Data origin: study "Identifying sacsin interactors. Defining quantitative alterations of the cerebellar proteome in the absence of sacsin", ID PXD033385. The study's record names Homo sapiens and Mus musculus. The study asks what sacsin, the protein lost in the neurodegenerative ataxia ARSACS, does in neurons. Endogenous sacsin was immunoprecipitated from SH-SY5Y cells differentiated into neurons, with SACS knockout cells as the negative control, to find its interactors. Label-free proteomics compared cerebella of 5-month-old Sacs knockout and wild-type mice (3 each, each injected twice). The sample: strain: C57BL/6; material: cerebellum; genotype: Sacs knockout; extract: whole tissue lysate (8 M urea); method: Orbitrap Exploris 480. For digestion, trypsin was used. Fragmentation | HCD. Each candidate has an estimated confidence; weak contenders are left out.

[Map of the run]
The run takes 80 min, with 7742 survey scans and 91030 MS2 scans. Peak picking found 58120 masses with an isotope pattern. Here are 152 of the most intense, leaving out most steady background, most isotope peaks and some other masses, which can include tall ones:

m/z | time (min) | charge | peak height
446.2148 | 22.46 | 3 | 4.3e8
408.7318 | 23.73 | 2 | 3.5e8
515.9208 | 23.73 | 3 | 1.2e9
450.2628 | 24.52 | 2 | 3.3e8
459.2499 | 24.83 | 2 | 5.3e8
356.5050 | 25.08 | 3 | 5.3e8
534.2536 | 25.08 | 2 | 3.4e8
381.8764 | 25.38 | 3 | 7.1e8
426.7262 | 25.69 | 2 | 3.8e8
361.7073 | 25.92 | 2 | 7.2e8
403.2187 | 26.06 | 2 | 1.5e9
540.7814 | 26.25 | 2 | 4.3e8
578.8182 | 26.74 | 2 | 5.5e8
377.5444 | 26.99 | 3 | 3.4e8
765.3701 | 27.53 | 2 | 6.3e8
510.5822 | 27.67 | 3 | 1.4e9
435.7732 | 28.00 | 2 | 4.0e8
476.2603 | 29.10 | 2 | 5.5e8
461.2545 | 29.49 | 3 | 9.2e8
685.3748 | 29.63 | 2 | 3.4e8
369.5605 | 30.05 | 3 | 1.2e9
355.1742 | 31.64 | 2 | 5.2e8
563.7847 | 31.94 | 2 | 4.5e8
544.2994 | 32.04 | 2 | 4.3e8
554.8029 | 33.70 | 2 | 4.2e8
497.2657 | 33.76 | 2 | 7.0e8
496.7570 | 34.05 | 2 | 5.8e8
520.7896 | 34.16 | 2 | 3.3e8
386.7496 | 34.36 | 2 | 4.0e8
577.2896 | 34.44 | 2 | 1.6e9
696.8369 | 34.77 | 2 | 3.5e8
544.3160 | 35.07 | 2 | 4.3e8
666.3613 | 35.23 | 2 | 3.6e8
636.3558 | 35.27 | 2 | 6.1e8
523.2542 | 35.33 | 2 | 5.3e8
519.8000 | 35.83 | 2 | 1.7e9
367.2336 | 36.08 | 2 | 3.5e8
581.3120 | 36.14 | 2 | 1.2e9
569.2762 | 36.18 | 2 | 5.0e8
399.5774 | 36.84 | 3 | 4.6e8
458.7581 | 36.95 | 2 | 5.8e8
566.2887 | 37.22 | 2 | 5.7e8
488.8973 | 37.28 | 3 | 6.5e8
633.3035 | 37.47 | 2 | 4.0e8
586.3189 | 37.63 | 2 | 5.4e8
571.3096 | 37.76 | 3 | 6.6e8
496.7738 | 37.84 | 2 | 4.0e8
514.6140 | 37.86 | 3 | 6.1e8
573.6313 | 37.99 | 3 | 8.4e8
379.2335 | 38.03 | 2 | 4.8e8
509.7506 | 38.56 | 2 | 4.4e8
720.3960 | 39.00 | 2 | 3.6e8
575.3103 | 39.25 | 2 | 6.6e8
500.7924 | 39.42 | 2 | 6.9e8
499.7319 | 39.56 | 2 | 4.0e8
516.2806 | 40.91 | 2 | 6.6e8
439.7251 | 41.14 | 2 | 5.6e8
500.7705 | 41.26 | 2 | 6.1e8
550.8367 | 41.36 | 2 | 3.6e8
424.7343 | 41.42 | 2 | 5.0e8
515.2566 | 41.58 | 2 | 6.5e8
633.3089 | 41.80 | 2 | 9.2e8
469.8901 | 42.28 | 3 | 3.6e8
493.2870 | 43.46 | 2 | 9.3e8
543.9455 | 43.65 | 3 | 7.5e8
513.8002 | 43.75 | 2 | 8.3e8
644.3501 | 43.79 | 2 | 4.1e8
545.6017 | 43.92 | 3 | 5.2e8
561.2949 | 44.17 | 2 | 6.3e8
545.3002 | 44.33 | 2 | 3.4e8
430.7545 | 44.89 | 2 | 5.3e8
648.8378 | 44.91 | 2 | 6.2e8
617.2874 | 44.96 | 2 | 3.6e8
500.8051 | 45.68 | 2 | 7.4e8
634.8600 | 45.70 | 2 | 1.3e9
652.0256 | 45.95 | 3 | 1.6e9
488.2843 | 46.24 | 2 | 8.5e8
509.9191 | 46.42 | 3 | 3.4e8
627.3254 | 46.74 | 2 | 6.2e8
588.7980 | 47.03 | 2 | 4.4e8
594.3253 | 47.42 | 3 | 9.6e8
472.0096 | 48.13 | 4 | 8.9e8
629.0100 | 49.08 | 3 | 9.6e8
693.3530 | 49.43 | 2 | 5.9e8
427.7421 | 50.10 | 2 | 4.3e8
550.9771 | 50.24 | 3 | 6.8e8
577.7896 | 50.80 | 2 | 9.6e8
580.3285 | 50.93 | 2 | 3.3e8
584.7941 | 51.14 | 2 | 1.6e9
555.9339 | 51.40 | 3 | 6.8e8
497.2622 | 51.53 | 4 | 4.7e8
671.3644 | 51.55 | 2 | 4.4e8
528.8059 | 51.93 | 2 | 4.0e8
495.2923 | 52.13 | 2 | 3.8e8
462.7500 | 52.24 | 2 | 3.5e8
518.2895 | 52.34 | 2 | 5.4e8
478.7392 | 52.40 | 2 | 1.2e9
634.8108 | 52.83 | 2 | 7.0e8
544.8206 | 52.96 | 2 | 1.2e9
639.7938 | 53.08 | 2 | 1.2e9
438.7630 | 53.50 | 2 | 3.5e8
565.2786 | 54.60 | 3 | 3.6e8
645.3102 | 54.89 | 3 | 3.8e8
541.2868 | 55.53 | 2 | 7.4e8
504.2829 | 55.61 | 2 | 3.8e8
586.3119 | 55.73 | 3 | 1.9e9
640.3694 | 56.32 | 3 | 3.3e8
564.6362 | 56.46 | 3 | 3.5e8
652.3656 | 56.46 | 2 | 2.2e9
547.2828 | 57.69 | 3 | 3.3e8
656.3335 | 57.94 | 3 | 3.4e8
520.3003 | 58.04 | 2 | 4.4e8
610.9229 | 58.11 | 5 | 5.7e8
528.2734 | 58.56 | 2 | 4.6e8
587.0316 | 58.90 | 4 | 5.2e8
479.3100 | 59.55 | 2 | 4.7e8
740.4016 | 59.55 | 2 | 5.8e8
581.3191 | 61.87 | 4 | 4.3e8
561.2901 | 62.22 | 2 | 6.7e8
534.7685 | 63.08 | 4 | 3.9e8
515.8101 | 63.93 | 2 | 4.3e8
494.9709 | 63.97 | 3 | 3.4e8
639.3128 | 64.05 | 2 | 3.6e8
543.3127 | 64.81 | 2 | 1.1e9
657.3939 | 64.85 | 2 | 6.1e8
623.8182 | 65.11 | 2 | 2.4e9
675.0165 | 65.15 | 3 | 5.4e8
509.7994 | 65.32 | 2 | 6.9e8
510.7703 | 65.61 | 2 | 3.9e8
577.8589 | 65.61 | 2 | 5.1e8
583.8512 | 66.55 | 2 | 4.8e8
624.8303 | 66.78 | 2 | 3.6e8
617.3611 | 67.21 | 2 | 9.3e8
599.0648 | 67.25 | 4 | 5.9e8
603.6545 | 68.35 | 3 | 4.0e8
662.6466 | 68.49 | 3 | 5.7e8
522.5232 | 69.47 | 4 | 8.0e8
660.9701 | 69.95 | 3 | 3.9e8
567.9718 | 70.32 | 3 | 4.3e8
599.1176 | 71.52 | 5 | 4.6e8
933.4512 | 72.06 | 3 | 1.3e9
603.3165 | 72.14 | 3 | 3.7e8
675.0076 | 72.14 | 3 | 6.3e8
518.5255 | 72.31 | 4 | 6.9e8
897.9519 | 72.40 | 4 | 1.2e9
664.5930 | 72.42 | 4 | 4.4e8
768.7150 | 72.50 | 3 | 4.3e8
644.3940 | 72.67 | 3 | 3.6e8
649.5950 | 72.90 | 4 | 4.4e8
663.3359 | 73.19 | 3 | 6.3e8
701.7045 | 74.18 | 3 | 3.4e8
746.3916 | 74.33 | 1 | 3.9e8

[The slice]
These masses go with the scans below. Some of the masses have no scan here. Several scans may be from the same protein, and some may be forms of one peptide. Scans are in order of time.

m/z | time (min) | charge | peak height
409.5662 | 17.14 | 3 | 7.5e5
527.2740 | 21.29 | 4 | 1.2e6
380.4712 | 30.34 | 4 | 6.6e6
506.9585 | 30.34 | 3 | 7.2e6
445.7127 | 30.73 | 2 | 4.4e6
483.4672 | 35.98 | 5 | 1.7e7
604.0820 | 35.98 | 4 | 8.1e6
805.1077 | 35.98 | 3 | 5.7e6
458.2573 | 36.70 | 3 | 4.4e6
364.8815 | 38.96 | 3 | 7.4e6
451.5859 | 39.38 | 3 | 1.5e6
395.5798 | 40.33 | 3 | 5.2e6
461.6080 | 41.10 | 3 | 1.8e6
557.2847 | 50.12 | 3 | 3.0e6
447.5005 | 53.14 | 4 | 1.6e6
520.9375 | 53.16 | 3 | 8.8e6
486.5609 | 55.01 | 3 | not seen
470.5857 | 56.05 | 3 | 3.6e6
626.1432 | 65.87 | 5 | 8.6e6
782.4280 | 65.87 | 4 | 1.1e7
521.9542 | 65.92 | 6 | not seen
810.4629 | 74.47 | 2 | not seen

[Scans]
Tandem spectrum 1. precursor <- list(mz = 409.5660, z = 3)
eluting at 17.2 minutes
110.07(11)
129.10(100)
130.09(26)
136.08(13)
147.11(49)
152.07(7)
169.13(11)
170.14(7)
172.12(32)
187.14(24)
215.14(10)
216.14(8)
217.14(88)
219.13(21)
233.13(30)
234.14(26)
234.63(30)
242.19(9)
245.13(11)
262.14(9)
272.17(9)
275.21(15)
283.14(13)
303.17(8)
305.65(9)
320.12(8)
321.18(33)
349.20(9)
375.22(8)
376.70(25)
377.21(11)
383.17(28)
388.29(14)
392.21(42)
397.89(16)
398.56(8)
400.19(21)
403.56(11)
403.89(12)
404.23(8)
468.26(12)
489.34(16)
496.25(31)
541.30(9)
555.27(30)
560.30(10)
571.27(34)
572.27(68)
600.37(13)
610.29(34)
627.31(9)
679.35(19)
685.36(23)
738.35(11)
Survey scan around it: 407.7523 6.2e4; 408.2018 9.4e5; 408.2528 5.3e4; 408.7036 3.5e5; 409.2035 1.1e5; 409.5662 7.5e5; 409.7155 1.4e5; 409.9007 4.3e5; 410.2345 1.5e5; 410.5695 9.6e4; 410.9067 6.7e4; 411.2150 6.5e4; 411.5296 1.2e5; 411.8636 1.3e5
Call: [-17.0265]-QDRLNQTLKK
P(correct): 0.50
Not ruled out: [-17.0265]-QDRINQTIKK (0.50)
The I/L forms fit the peaks equally well.
Identified fragments for the first candidate:
129.10  y(1)-H2O
130.09  y(1)-NH3
147.11  y(1)
275.21  y(2)
305.65  b(5)^2+
383.17  b(3)
388.29  y(3)
403.56  prec-H2O^3+
403.89  prec-NH3^3+
468.26  a(4)
489.34  y(4)
496.25  b(4)
600.37  y(5)-NH3
610.29  b(5)
738.35  b(6)

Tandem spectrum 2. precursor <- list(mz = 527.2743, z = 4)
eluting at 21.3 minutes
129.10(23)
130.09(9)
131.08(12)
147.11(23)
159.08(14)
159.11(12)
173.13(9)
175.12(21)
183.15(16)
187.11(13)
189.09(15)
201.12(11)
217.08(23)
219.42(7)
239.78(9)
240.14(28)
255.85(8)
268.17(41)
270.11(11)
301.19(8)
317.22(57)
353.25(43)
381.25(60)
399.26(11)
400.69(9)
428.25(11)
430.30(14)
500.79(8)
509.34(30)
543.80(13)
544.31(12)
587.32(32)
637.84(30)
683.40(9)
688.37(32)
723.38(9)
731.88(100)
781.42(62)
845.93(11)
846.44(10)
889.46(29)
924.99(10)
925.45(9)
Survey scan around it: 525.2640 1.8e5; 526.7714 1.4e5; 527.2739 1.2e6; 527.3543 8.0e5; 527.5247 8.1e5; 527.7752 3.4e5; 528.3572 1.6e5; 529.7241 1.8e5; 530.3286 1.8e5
Call: ASVASEVSTTSSTSKPPTGRR
P(correct): 0.99
Identified fragments:
130.09  y(3)^3+
131.08  a(2)
159.08  b(2)
159.11  SV-CO internal
175.12  y(1)
187.11  SV internal
189.09  ST internal
217.08  SE internal
240.14  b(3)-H2O
543.80  y(10)^2+
587.32  y(11)^2+
637.84  y(12)^2+
683.40  y(6)
688.37  y(13)^2+
731.88  y(14)^2+
781.42  y(15)^2+
889.46  y(17)^2+

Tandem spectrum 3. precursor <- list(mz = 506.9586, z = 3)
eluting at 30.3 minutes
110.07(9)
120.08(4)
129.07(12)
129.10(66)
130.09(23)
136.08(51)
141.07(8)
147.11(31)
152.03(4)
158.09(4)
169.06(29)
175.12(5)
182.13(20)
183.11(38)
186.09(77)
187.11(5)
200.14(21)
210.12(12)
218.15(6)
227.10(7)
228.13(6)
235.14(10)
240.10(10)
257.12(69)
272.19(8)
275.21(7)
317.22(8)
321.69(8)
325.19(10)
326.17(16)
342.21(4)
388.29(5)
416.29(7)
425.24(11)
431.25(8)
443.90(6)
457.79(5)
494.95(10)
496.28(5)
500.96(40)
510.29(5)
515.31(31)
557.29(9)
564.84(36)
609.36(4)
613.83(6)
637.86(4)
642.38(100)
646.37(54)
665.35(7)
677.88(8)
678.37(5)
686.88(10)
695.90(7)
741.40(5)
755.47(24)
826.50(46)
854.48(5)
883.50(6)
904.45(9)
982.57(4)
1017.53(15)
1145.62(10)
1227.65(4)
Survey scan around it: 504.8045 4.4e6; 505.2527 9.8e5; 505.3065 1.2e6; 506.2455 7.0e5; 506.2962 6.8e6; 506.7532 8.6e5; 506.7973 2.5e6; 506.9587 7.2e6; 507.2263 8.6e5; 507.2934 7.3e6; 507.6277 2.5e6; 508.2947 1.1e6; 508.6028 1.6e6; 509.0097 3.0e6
Call: QVYVDRLQELKK
P(correct): 0.99
Identified fragments:
129.10  y(1)-H2O
130.09  y(1)-NH3
136.08  imm Y
147.11  y(1)
200.14  a(2)
210.12  b(2)-H2O
228.13  b(2)
275.21  y(2)
388.29  y(3)
431.25  y(10)^3+
457.79  y(7)^2+
500.96  prec-H2O^3+
515.31  y(8)^2+
557.29  b(9)-H2O^2+
564.84  y(9)^2+
613.83  b(10)-H2O^2+
637.86  y(10)-NH3^2+
646.37  y(10)^2+
677.88  b(11)-H2O^2+
678.37  b(11)-NH3^2+
686.88  b(11)^2+
695.90  y(11)^2+
Apparently also in the isolation window: GQALPEVVAK, charge 2, m/z 506.30; its peaks: b(2) 186.09, y(2) 218.15, b(3) 257.12, y(3) 317.22, y(4) 416.29, y(6) 642.38, y(8) 826.50

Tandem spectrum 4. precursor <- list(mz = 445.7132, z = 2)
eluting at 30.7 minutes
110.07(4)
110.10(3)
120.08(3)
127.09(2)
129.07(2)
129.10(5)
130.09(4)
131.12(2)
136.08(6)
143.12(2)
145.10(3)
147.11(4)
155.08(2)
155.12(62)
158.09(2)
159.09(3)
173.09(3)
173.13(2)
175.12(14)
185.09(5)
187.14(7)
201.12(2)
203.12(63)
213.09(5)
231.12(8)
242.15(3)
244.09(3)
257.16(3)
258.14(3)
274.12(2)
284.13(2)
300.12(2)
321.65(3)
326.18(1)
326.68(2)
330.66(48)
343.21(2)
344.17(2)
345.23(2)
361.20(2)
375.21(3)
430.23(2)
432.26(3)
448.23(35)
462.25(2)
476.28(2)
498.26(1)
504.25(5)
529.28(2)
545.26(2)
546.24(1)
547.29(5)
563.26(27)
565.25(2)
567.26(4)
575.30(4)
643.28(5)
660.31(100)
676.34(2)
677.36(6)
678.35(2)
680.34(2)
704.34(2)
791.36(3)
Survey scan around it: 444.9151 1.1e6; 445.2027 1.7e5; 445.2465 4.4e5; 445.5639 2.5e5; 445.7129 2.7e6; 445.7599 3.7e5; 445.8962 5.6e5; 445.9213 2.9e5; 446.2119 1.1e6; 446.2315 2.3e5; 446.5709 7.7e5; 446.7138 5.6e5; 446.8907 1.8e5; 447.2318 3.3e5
Call: VMPDSWR
P(correct): 0.99
Identified fragments:
158.09  y(1)-NH3
159.09  imm W
175.12  y(1)
185.09  PD-CO internal
203.12  a(2)
213.09  PD internal
231.12  b(2)
274.12  SW internal
300.12  PDS internal
321.65  y(5)-H2O^2+
330.66  y(5)^2+
344.17  y(2)-NH3
361.20  y(2)
448.23  y(3)
563.26  y(4)
643.28  y(5)-NH3
660.31  y(5)
791.36  y(6)

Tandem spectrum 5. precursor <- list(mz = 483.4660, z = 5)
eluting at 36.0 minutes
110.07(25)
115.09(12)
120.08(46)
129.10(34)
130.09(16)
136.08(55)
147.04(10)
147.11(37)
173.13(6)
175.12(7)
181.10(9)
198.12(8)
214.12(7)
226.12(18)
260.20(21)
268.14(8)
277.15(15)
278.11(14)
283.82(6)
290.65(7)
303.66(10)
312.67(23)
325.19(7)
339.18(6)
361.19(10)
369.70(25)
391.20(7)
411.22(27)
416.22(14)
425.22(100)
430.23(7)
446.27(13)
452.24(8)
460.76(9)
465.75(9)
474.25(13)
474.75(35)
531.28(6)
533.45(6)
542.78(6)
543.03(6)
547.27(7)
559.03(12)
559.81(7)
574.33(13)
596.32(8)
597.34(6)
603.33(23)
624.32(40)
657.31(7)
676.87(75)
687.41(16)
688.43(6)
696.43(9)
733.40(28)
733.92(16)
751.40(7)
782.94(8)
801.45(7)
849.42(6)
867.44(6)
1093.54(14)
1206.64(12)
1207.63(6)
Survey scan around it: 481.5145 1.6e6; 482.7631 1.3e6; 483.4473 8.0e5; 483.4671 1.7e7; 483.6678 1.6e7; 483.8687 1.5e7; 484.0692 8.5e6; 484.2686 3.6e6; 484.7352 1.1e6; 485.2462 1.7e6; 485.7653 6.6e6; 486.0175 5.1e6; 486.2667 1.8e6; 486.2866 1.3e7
Call: RASHTAPQVLFSHREPPLELK
P(correct): 0.99
Identified fragments:
110.07  imm H
120.08  imm F
129.10  y(1)-H2O
130.09  y(1)-NH3
147.11  y(1)
198.12  PQ-CO internal
226.12  PQ internal
260.20  y(2)
268.14  b(5)-H2O^2+
277.15  b(5)^2+
283.82  b(8)^3+
303.66  b(6)-H2O^2+
312.67  b(6)^2+
325.19  PQV internal
361.19  b(7)^2+
416.22  b(8)-H2O^2+
425.22  b(8)^2+
452.24  b(4)
465.75  b(9)-H2O^2+
474.75  b(9)^2+
559.81  y(9)^2+
596.32  b(11)-NH3^2+
597.34  y(15)^3+
603.33  y(10)^2+
624.32  b(6)
676.87  y(11)^2+
696.43  y(6)
733.40  y(12)^2+
782.94  y(13)^2+
849.42  b(8)

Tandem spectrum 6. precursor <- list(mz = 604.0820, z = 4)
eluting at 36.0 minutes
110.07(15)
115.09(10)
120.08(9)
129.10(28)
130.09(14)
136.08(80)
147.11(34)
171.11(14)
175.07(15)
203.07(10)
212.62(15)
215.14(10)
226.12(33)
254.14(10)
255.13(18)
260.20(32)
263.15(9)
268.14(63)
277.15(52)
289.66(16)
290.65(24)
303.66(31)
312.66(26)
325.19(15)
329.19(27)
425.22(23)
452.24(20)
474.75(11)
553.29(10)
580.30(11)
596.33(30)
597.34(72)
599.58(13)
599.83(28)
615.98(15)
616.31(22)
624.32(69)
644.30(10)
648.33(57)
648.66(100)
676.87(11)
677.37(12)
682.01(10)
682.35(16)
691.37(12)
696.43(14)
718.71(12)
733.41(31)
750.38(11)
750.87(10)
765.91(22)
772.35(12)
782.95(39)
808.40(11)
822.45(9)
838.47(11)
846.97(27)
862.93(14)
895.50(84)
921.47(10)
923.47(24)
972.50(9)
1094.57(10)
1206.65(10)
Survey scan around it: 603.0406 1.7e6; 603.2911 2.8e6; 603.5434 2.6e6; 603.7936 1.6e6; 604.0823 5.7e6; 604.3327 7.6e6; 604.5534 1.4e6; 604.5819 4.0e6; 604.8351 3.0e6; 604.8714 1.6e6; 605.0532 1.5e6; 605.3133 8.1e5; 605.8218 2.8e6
Same neutral mass as scan 5, in a different charge state and at about the same time. Shared peaks include scan 5's b(9)^2+, y(1), y(2), y(6), y(11)^2+, y(12)^2+, y(13)^2+ and y(15)^3+.
Call: RASHTAPQVLFSHREPPLELK
P(correct): 0.99
Identified fragments:
110.07  imm H
120.08  imm F
129.10  y(1)-H2O
130.09  y(1)-NH3
147.11  y(1)
226.12  PQ internal
260.20  y(2)
268.14  b(5)-H2O^2+
277.15  b(5)^2+
303.66  b(6)-H2O^2+
312.66  b(6)^2+
325.19  PQV internal
425.22  b(8)^2+
452.24  b(4)
474.75  b(9)^2+
596.33  a(6)
597.34  y(15)^3+
599.58  prec-H2O^4+
599.83  prec-NH3^4+
624.32  b(6)
676.87  y(11)^2+
677.37  y(11)^2+ 13C
696.43  y(6)
718.71  b(19)^3+
733.41  y(12)^2+
782.95  y(13)^2+
838.47  y(14)-NH3^2+
846.97  y(14)^2+
895.50  y(15)^2+

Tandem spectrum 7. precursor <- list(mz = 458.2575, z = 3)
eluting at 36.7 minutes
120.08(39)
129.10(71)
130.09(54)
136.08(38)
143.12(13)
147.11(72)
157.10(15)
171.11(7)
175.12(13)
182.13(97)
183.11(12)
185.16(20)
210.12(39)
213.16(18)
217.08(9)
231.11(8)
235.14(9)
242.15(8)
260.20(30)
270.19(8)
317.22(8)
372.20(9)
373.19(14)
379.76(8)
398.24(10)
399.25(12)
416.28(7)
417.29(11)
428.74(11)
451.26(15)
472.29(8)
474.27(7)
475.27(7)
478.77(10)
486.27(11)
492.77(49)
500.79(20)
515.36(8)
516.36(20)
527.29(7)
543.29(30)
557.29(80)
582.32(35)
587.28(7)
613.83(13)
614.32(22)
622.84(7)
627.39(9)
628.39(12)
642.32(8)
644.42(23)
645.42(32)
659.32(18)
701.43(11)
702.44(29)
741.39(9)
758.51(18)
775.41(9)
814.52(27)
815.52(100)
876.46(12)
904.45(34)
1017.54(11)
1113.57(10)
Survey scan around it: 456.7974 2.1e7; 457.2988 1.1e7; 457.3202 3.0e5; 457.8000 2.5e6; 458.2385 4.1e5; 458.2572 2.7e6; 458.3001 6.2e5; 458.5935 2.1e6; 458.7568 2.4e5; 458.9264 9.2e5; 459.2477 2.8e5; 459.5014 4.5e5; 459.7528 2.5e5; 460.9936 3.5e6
Call: no confident match

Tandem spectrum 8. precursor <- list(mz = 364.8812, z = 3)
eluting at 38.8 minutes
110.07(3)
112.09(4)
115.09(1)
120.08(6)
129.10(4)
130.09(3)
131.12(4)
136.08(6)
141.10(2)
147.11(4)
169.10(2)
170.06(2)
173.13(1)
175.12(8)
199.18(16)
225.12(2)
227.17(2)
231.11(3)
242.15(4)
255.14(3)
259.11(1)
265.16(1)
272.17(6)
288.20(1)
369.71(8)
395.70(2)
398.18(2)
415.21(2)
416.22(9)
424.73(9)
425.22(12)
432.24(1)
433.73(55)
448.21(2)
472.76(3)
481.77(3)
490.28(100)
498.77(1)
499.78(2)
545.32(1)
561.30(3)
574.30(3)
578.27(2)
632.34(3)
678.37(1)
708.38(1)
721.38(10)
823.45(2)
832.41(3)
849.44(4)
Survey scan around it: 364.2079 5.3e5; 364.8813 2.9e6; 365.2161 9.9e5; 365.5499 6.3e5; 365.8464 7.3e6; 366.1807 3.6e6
Call: LLQFRYPR
P(correct): 0.99
Identified fragments:
112.09  imm R-NH3
120.08  imm F
136.08  imm Y
175.12  y(1)
199.18  a(2)
227.17  b(2)
242.15  LQ internal
255.14  y(2)-NH3
272.17  y(2)
369.71  y(5)^2+
425.22  y(6)-NH3^2+
432.24  QFR internal
433.73  y(6)^2+
481.77  y(7)-NH3^2+
490.28  y(7)^2+
545.32  LQFR internal
574.30  y(4)-NH3
721.38  y(5)-NH3
849.44  y(6)-NH3

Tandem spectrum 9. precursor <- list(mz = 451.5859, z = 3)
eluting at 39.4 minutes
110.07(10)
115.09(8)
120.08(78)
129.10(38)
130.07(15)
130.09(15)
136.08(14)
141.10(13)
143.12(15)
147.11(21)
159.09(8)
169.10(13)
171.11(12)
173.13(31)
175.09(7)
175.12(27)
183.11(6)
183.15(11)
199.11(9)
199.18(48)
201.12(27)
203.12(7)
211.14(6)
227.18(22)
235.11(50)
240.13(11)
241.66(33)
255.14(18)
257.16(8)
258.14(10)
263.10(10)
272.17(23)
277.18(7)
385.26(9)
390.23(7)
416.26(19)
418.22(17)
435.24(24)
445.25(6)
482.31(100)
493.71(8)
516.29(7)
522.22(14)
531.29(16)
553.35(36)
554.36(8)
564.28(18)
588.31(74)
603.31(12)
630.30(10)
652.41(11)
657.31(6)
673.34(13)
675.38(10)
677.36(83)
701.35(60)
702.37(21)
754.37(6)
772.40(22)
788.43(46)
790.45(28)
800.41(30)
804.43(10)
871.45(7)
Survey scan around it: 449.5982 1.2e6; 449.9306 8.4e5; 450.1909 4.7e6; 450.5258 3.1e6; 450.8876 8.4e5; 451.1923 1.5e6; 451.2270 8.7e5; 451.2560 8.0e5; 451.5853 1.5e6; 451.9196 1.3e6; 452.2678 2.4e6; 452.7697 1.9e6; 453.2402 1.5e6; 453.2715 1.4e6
Call: ADRWTAVAPLPR
P(correct): 0.99
Identified fragments:
159.09  imm W
175.12  y(1)
241.66  y(4)^2+
255.14  y(2)-NH3
272.17  y(2)
277.18  y(5)^2+
385.26  y(3)
482.31  y(4)
553.35  y(5)
630.30  b(5)
652.41  y(6)
800.41  b(7)
871.45  b(8)

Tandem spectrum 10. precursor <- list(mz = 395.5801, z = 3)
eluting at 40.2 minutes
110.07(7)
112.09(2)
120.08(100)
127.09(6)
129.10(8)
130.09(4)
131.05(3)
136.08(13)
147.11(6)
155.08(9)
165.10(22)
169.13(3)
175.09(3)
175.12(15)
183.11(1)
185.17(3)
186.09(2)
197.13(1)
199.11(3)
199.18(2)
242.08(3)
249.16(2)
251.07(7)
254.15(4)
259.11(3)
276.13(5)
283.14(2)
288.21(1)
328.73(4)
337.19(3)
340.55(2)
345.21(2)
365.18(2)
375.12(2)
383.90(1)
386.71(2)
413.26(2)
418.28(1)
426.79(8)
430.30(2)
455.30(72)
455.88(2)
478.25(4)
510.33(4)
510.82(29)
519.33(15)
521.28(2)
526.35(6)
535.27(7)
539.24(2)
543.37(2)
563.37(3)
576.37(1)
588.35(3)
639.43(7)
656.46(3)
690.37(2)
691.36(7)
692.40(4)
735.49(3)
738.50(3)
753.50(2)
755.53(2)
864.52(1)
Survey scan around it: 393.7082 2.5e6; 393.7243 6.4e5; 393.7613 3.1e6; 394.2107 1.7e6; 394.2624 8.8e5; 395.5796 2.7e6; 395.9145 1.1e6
Call: FQGPVLLVRR
P(correct): 0.99
Identified fragments:
112.09  imm R-NH3
120.08  imm F
127.09  GP-CO internal
155.08  GP internal
169.13  PV-CO internal
175.12  y(1)
197.13  PV internal
254.15  GPV internal
259.11  b(2)-NH3
276.13  b(2)
328.73  y(5)^2+
413.26  y(3)-NH3
418.28  y(7)-NH3^2+
426.79  y(7)^2+
455.30  y(8)^2+
510.82  y(9)-NH3^2+
519.33  y(9)^2+
526.35  y(4)-NH3
543.37  y(4)
639.43  y(5)-NH3
656.46  y(5)
738.50  y(6)-NH3
755.53  y(6)

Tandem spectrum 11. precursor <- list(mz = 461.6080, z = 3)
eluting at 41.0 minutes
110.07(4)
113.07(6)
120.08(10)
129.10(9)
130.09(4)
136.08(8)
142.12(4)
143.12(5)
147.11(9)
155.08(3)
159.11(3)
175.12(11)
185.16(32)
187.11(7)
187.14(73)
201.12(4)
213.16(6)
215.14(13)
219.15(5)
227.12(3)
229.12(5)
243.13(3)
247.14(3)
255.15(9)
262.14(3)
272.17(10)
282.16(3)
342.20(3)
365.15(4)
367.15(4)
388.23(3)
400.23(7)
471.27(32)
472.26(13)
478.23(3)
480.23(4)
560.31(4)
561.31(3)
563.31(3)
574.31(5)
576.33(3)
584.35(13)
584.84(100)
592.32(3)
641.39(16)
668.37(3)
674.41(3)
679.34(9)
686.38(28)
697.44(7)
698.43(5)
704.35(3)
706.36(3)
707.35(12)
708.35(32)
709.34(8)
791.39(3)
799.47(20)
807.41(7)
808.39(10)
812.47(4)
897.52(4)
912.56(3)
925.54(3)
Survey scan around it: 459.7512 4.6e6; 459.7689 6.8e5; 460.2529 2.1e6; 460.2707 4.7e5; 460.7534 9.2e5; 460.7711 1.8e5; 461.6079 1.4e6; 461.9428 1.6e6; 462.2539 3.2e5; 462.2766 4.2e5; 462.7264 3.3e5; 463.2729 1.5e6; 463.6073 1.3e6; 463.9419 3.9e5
Call: TISRIDLLAQPR
P(correct): 0.99
Identified fragments:
175.12  y(1)
187.14  a(2)
201.12  IS internal
215.14  b(2)
229.12  ID internal
255.15  y(2)-NH3
272.17  y(2)
342.20  IDL internal
400.23  y(3)
471.27  y(4)
576.33  y(10)-NH3^2+
584.35  y(5)
584.84  y(10)^2+
641.39  y(11)^2+
668.37  b(6)-H2O
686.38  b(6)
697.44  y(6)
799.47  b(7)
812.47  y(7)
912.56  b(8)
925.54  y(8)

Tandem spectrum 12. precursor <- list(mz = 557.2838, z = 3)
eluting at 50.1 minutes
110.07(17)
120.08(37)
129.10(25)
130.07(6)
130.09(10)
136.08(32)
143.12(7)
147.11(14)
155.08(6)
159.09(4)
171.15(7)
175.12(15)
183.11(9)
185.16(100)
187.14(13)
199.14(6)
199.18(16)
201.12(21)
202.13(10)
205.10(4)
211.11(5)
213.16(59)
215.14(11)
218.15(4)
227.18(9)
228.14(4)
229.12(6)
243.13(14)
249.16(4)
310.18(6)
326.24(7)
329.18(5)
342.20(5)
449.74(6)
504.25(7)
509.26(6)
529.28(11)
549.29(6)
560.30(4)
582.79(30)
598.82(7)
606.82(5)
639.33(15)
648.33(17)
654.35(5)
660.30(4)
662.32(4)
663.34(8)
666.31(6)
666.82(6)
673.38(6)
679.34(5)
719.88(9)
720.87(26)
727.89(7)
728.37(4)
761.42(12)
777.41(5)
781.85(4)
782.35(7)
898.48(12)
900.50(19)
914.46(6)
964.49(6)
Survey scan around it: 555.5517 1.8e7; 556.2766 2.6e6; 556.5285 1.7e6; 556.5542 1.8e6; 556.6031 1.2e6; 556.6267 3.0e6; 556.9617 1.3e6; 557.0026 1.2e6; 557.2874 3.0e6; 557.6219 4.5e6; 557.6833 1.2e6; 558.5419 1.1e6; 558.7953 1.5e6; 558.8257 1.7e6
Call: EVYLFERIDSQNR selected as M+1
P(correct): 0.99
Identified fragments:
120.08  imm F
136.08  imm Y
175.12  y(1)
201.12  a(2)
211.11  b(2)-H2O
229.12  b(2)
504.25  y(4)
509.26  y(8)^2+
582.79  y(9)^2+
639.33  y(10)^2+
720.87  y(11)^2+

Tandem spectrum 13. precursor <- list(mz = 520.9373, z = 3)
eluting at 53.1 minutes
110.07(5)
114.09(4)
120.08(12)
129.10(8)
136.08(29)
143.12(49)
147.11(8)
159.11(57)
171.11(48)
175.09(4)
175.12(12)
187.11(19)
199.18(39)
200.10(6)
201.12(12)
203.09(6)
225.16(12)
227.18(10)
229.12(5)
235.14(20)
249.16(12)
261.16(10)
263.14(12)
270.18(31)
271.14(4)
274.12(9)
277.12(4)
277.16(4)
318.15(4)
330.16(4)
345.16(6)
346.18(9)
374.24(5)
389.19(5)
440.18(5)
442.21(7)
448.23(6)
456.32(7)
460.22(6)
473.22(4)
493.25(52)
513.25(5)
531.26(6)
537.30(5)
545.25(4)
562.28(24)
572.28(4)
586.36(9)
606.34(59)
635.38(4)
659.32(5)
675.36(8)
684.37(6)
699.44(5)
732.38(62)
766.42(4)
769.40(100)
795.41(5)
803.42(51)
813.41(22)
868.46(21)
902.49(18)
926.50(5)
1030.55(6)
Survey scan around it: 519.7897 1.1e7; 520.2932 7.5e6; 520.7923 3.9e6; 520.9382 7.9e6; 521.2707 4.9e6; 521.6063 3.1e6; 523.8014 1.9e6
Call: SVMAAAQVAGLNC[+57.0215]LR
P(correct): 0.99
Identified fragments:
159.11  a(2)
175.12  y(1)
187.11  b(2)
271.14  AAQ internal
274.12  MAA internal
318.15  b(3)
345.16  MAAA internal
389.19  b(4)
442.21  b(5)-H2O
448.23  y(3)
460.22  b(5)
513.25  b(6)-H2O
531.26  b(6)
545.25  y(4)-NH3
562.28  y(4)
659.32  b(7)
675.36  y(5)
732.38  y(6)
803.42  y(7)
902.49  y(8)
1030.55  y(9)
Apparently also in the isolation window: GIVYIFNGR, charge 2, m/z 519.79; its peaks: b(2) 171.11, b(3) 270.18, y(3) 346.18, y(4) 493.25, y(5) 606.34, y(6) 769.40, y(7) 868.46

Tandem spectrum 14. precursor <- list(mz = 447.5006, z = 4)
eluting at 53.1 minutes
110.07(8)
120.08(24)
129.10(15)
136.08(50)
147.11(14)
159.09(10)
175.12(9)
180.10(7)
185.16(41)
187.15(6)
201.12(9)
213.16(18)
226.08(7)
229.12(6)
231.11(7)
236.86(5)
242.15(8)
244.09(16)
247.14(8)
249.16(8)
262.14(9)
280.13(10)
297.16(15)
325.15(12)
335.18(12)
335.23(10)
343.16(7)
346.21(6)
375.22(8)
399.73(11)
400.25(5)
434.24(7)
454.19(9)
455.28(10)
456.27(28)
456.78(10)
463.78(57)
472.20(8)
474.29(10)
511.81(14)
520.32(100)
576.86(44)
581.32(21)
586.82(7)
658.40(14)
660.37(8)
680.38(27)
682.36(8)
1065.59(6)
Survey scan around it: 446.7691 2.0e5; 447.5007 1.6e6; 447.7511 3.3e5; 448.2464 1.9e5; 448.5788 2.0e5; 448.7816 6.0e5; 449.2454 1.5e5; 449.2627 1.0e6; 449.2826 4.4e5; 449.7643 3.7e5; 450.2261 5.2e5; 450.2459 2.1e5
Call: ENVEYLIQELRRPK
P(correct): 0.99
Identified fragments:
129.10  y(1)-H2O
136.08  imm Y
147.11  y(1)
201.12  VE-CO internal
226.08  b(2)-H2O
229.12  VE internal
242.15  IQ internal
244.09  b(2)
325.15  b(3)-H2O
335.23  y(5)^2+
343.16  b(3)
454.19  b(4)-H2O
463.78  y(7)^2+
472.20  b(4)
511.81  y(8)-NH3^2+
520.32  y(8)^2+
576.86  y(9)^2+
658.40  y(10)^2+

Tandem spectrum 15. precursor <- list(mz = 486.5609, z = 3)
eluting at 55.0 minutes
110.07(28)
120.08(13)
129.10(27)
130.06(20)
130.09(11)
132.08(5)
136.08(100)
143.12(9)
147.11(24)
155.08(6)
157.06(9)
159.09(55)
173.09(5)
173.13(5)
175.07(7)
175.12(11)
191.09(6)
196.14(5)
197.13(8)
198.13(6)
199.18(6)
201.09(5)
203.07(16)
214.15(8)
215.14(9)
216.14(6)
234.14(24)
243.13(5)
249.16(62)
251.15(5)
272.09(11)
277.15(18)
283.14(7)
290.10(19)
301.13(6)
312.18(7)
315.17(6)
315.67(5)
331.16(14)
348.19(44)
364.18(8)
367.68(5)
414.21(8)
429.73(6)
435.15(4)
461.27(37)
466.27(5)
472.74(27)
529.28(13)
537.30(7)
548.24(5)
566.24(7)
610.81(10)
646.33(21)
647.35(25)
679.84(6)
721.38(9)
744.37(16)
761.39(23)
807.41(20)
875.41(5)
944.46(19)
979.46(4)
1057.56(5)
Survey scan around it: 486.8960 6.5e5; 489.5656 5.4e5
Call: YISDSMNWLNSK
P(correct): 0.99
Identified fragments:
129.10  y(1)-H2O
130.09  y(1)-NH3
136.08  imm Y
147.11  y(1)
159.09  imm W
175.07  SD-CO internal
203.07  SD internal
216.14  y(2)-H2O
234.14  y(2)
249.16  a(2)
272.09  SDS-H2O internal
277.15  b(2)
290.10  SDS internal
301.13  NW internal
315.17  y(5)-H2O^2+
315.67  y(5)-NH3^2+
331.16  y(3)-NH3
348.19  y(3)
414.21  NWL internal
461.27  y(4)
548.24  b(5)-H2O
566.24  b(5)
647.35  y(5)
744.37  y(6)-NH3
761.39  y(6)
875.41  y(7)-NH3
979.46  y(8)

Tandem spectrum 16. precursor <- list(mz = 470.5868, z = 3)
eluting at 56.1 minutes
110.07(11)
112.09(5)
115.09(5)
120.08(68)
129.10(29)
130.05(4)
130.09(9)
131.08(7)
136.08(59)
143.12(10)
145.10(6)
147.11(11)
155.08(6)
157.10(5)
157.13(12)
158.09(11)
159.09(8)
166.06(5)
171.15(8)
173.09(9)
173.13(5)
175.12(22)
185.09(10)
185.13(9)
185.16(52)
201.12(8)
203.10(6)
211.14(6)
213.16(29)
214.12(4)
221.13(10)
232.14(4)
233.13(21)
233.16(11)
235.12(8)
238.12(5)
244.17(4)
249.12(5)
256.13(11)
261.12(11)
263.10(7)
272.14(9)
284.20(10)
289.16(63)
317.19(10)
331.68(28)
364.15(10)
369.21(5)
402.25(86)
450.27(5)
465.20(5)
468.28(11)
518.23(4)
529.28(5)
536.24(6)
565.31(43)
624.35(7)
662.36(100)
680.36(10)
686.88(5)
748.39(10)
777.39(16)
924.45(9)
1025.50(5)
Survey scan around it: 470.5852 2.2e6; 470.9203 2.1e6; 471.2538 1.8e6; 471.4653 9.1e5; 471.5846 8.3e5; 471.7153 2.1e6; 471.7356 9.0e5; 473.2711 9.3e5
Call: VLATTFDPYLGGR
P(correct): 0.99
Identified fragments:
112.09  imm R-NH3
120.08  imm F
136.08  imm Y
145.10  AT-CO internal
155.08  AT-H2O internal
158.09  y(1)-NH3
173.09  AT internal
175.12  y(1)
185.09  TT-H2O internal
185.16  a(2)
203.10  TT internal
213.16  b(2)
221.13  TF-CO internal
232.14  y(2)
233.13  PY-CO internal
249.12  TF internal
261.12  PY internal
263.10  FD internal
272.14  y(3)-NH3
284.20  b(3)
289.16  y(3)
331.68  y(6)^2+
364.15  TFD internal
402.25  y(4)
465.20  TTFD internal
468.28  b(5)-H2O
565.31  y(5)
662.36  y(6)
748.39  b(7)
777.39  y(7)
924.45  y(8)
1025.50  y(9)

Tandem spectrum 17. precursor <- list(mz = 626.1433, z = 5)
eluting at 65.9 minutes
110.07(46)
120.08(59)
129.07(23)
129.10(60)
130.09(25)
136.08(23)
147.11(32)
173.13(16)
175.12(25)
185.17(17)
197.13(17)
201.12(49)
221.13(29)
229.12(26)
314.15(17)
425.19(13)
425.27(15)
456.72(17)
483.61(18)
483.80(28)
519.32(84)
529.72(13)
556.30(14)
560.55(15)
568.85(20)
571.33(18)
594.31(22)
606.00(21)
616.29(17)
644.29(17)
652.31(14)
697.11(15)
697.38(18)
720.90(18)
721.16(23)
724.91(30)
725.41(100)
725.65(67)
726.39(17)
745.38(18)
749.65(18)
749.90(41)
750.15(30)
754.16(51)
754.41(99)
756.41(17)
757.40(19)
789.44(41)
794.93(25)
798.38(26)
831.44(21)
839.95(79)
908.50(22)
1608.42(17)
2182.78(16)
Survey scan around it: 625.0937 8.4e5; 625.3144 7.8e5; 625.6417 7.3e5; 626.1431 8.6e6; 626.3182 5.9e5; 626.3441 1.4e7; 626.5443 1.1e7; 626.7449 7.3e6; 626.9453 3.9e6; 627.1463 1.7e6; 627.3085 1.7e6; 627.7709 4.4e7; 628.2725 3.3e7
Call: LDLERETIELVHTEPTNVAQLPSRIPR
P(correct): 0.90
Identified fragments:
110.07  imm H
175.12  y(1)
201.12  a(2)
229.12  b(2)
483.61  y(13)^3+
483.80  y(8)^2+
519.32  y(9)^2+
568.85  y(10)^2+
606.00  y(16)^3+
724.91  y(13)^2+
789.44  y(14)^2+
831.44  y(15)-NH3^2+
839.95  b(14)^2+
908.50  y(16)^2+

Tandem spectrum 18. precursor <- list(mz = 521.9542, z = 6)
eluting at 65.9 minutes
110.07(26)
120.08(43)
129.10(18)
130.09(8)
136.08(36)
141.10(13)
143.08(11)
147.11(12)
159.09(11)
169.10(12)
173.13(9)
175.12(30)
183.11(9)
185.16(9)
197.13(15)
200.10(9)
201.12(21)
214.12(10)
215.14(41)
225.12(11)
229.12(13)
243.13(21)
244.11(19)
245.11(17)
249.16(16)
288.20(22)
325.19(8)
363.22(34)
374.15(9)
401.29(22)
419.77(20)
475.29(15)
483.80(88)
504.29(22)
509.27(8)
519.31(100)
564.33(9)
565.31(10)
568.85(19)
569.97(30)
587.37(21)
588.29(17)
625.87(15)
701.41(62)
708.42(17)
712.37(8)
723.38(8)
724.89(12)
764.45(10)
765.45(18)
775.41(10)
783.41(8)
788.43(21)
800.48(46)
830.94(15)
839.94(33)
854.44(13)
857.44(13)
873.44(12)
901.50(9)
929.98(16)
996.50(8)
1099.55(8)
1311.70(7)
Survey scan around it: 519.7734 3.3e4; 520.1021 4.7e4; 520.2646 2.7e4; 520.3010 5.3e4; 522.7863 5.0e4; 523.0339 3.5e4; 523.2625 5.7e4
The same neutral mass as scan 17, at another charge and at about the same time. Shared peaks include that scan's b(2), b(14)^2+, y(1), y(8)^2+, y(9)^2+ and y(10)^2+.
Call: LDLERETIELVHTEPTNVAQLPSRIPR
P(correct): 0.99
Identified fragments:
110.07  imm H
175.12  y(1)
197.13  TI-H2O internal
200.10  AQ internal
201.12  a(2)
214.12  NV internal
215.14  TI internal
225.12  LE-H2O internal
229.12  b(2)
243.13  LE internal
363.22  y(6)^2+
419.77  y(7)^2+
475.29  y(8)-NH3^2+
483.80  y(8)^2+
519.31  y(9)^2+
568.85  y(10)^2+
625.87  y(11)^2+
708.42  y(6)-NH3
724.89  b(12)^2+
775.41  b(13)^2+
830.94  b(14)-H2O^2+
839.94  b(14)^2+
857.44  b(7)
929.98  b(16)-H2O^2+
1099.55  b(9)
1311.70  b(11)

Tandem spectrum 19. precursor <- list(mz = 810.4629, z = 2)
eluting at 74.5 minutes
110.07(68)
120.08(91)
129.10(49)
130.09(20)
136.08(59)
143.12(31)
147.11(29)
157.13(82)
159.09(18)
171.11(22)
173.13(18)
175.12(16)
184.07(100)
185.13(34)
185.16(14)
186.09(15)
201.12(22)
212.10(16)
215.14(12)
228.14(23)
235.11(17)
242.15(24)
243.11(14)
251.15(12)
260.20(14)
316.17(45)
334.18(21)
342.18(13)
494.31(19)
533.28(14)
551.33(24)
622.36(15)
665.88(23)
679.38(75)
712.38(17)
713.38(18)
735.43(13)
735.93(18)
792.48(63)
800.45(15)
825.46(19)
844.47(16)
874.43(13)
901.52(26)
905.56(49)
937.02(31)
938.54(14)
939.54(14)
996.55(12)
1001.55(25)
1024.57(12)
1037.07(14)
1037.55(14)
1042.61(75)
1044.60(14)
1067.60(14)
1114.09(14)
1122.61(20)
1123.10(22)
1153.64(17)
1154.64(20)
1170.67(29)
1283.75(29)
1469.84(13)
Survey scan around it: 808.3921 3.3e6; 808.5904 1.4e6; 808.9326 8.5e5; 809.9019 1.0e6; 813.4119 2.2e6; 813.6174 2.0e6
Call: unidentified

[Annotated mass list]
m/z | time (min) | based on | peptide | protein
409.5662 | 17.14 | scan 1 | [-17.0265]-QDRLNQTLKK (I or L uncertain) | Hspa4l
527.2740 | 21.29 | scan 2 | ASVASEVSTTSSTSKPPTGRR | Cep170
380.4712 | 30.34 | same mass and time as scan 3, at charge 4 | QVYVDRLQELKK | Hspa4l
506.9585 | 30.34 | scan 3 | QVYVDRLQELKK | Hspa4l
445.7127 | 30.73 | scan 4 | VMPDSWR | Abhd16a
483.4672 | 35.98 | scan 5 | RASHTAPQVLFSHREPPLELK | Arpc2
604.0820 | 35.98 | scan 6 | RASHTAPQVLFSHREPPLELK | Arpc2
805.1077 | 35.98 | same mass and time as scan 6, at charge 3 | RASHTAPQVLFSHREPPLELK | Arpc2
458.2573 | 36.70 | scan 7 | unknown | -
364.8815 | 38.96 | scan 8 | LLQFRYPR | Abhd16a
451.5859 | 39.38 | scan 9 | ADRWTAVAPLPR | Kbtbd11
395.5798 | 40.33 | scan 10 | FQGPVLLVRR | Abhd16a
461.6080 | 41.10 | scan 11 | TISRIDLLAQPR | Cep170
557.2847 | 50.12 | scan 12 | EVYLFERIDSQNR selected as M+1 | Vps45
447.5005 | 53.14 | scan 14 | ENVEYLIQELRRPK | Vps45
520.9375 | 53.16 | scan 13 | SVMAAAQVAGLNC[+57.0215]LR | Hspa4l
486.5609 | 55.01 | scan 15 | YISDSMNWLNSK | Hspa4l
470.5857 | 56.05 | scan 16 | VLATTFDPYLGGR | Hspa4l
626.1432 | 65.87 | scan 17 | LDLERETIELVHTEPTNVAQLPSRIPR | Twf2
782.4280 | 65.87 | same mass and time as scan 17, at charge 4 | LDLERETIELVHTEPTNVAQLPSRIPR | Twf2
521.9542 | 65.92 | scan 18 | LDLERETIELVHTEPTNVAQLPSRIPR | Twf2
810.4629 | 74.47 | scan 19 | unknown | -

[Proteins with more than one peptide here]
- Scans 1, 3, 13, 15 and 16: 5 peptides of Heat shock 70 kDa protein 4L (Hspa4l, P48722). These scans cover residues 155-169, 222-234, 565-574, 672-683 and 740-751 of its 838 residues.
- Scans 2 and 11: 2 peptides of Centrosomal protein of 170 kDa (Cep170, Q6A065). These scans cover residues 1112-1144 of its 1588 residues.
- Scans 4, 8 and 10: 3 peptides of Phosphatidylserine lipase ABHD16A (Abhd16a, Q9Z1Q2). These scans cover residues 390-396, 418-427 and 453-460 of its 558 residues.
- Scans 12 and 14: 2 peptides of Vacuolar protein sorting-associated protein 45 (Vps45, P97390). These scans cover residues 48-60 and 77-90 of its 570 residues.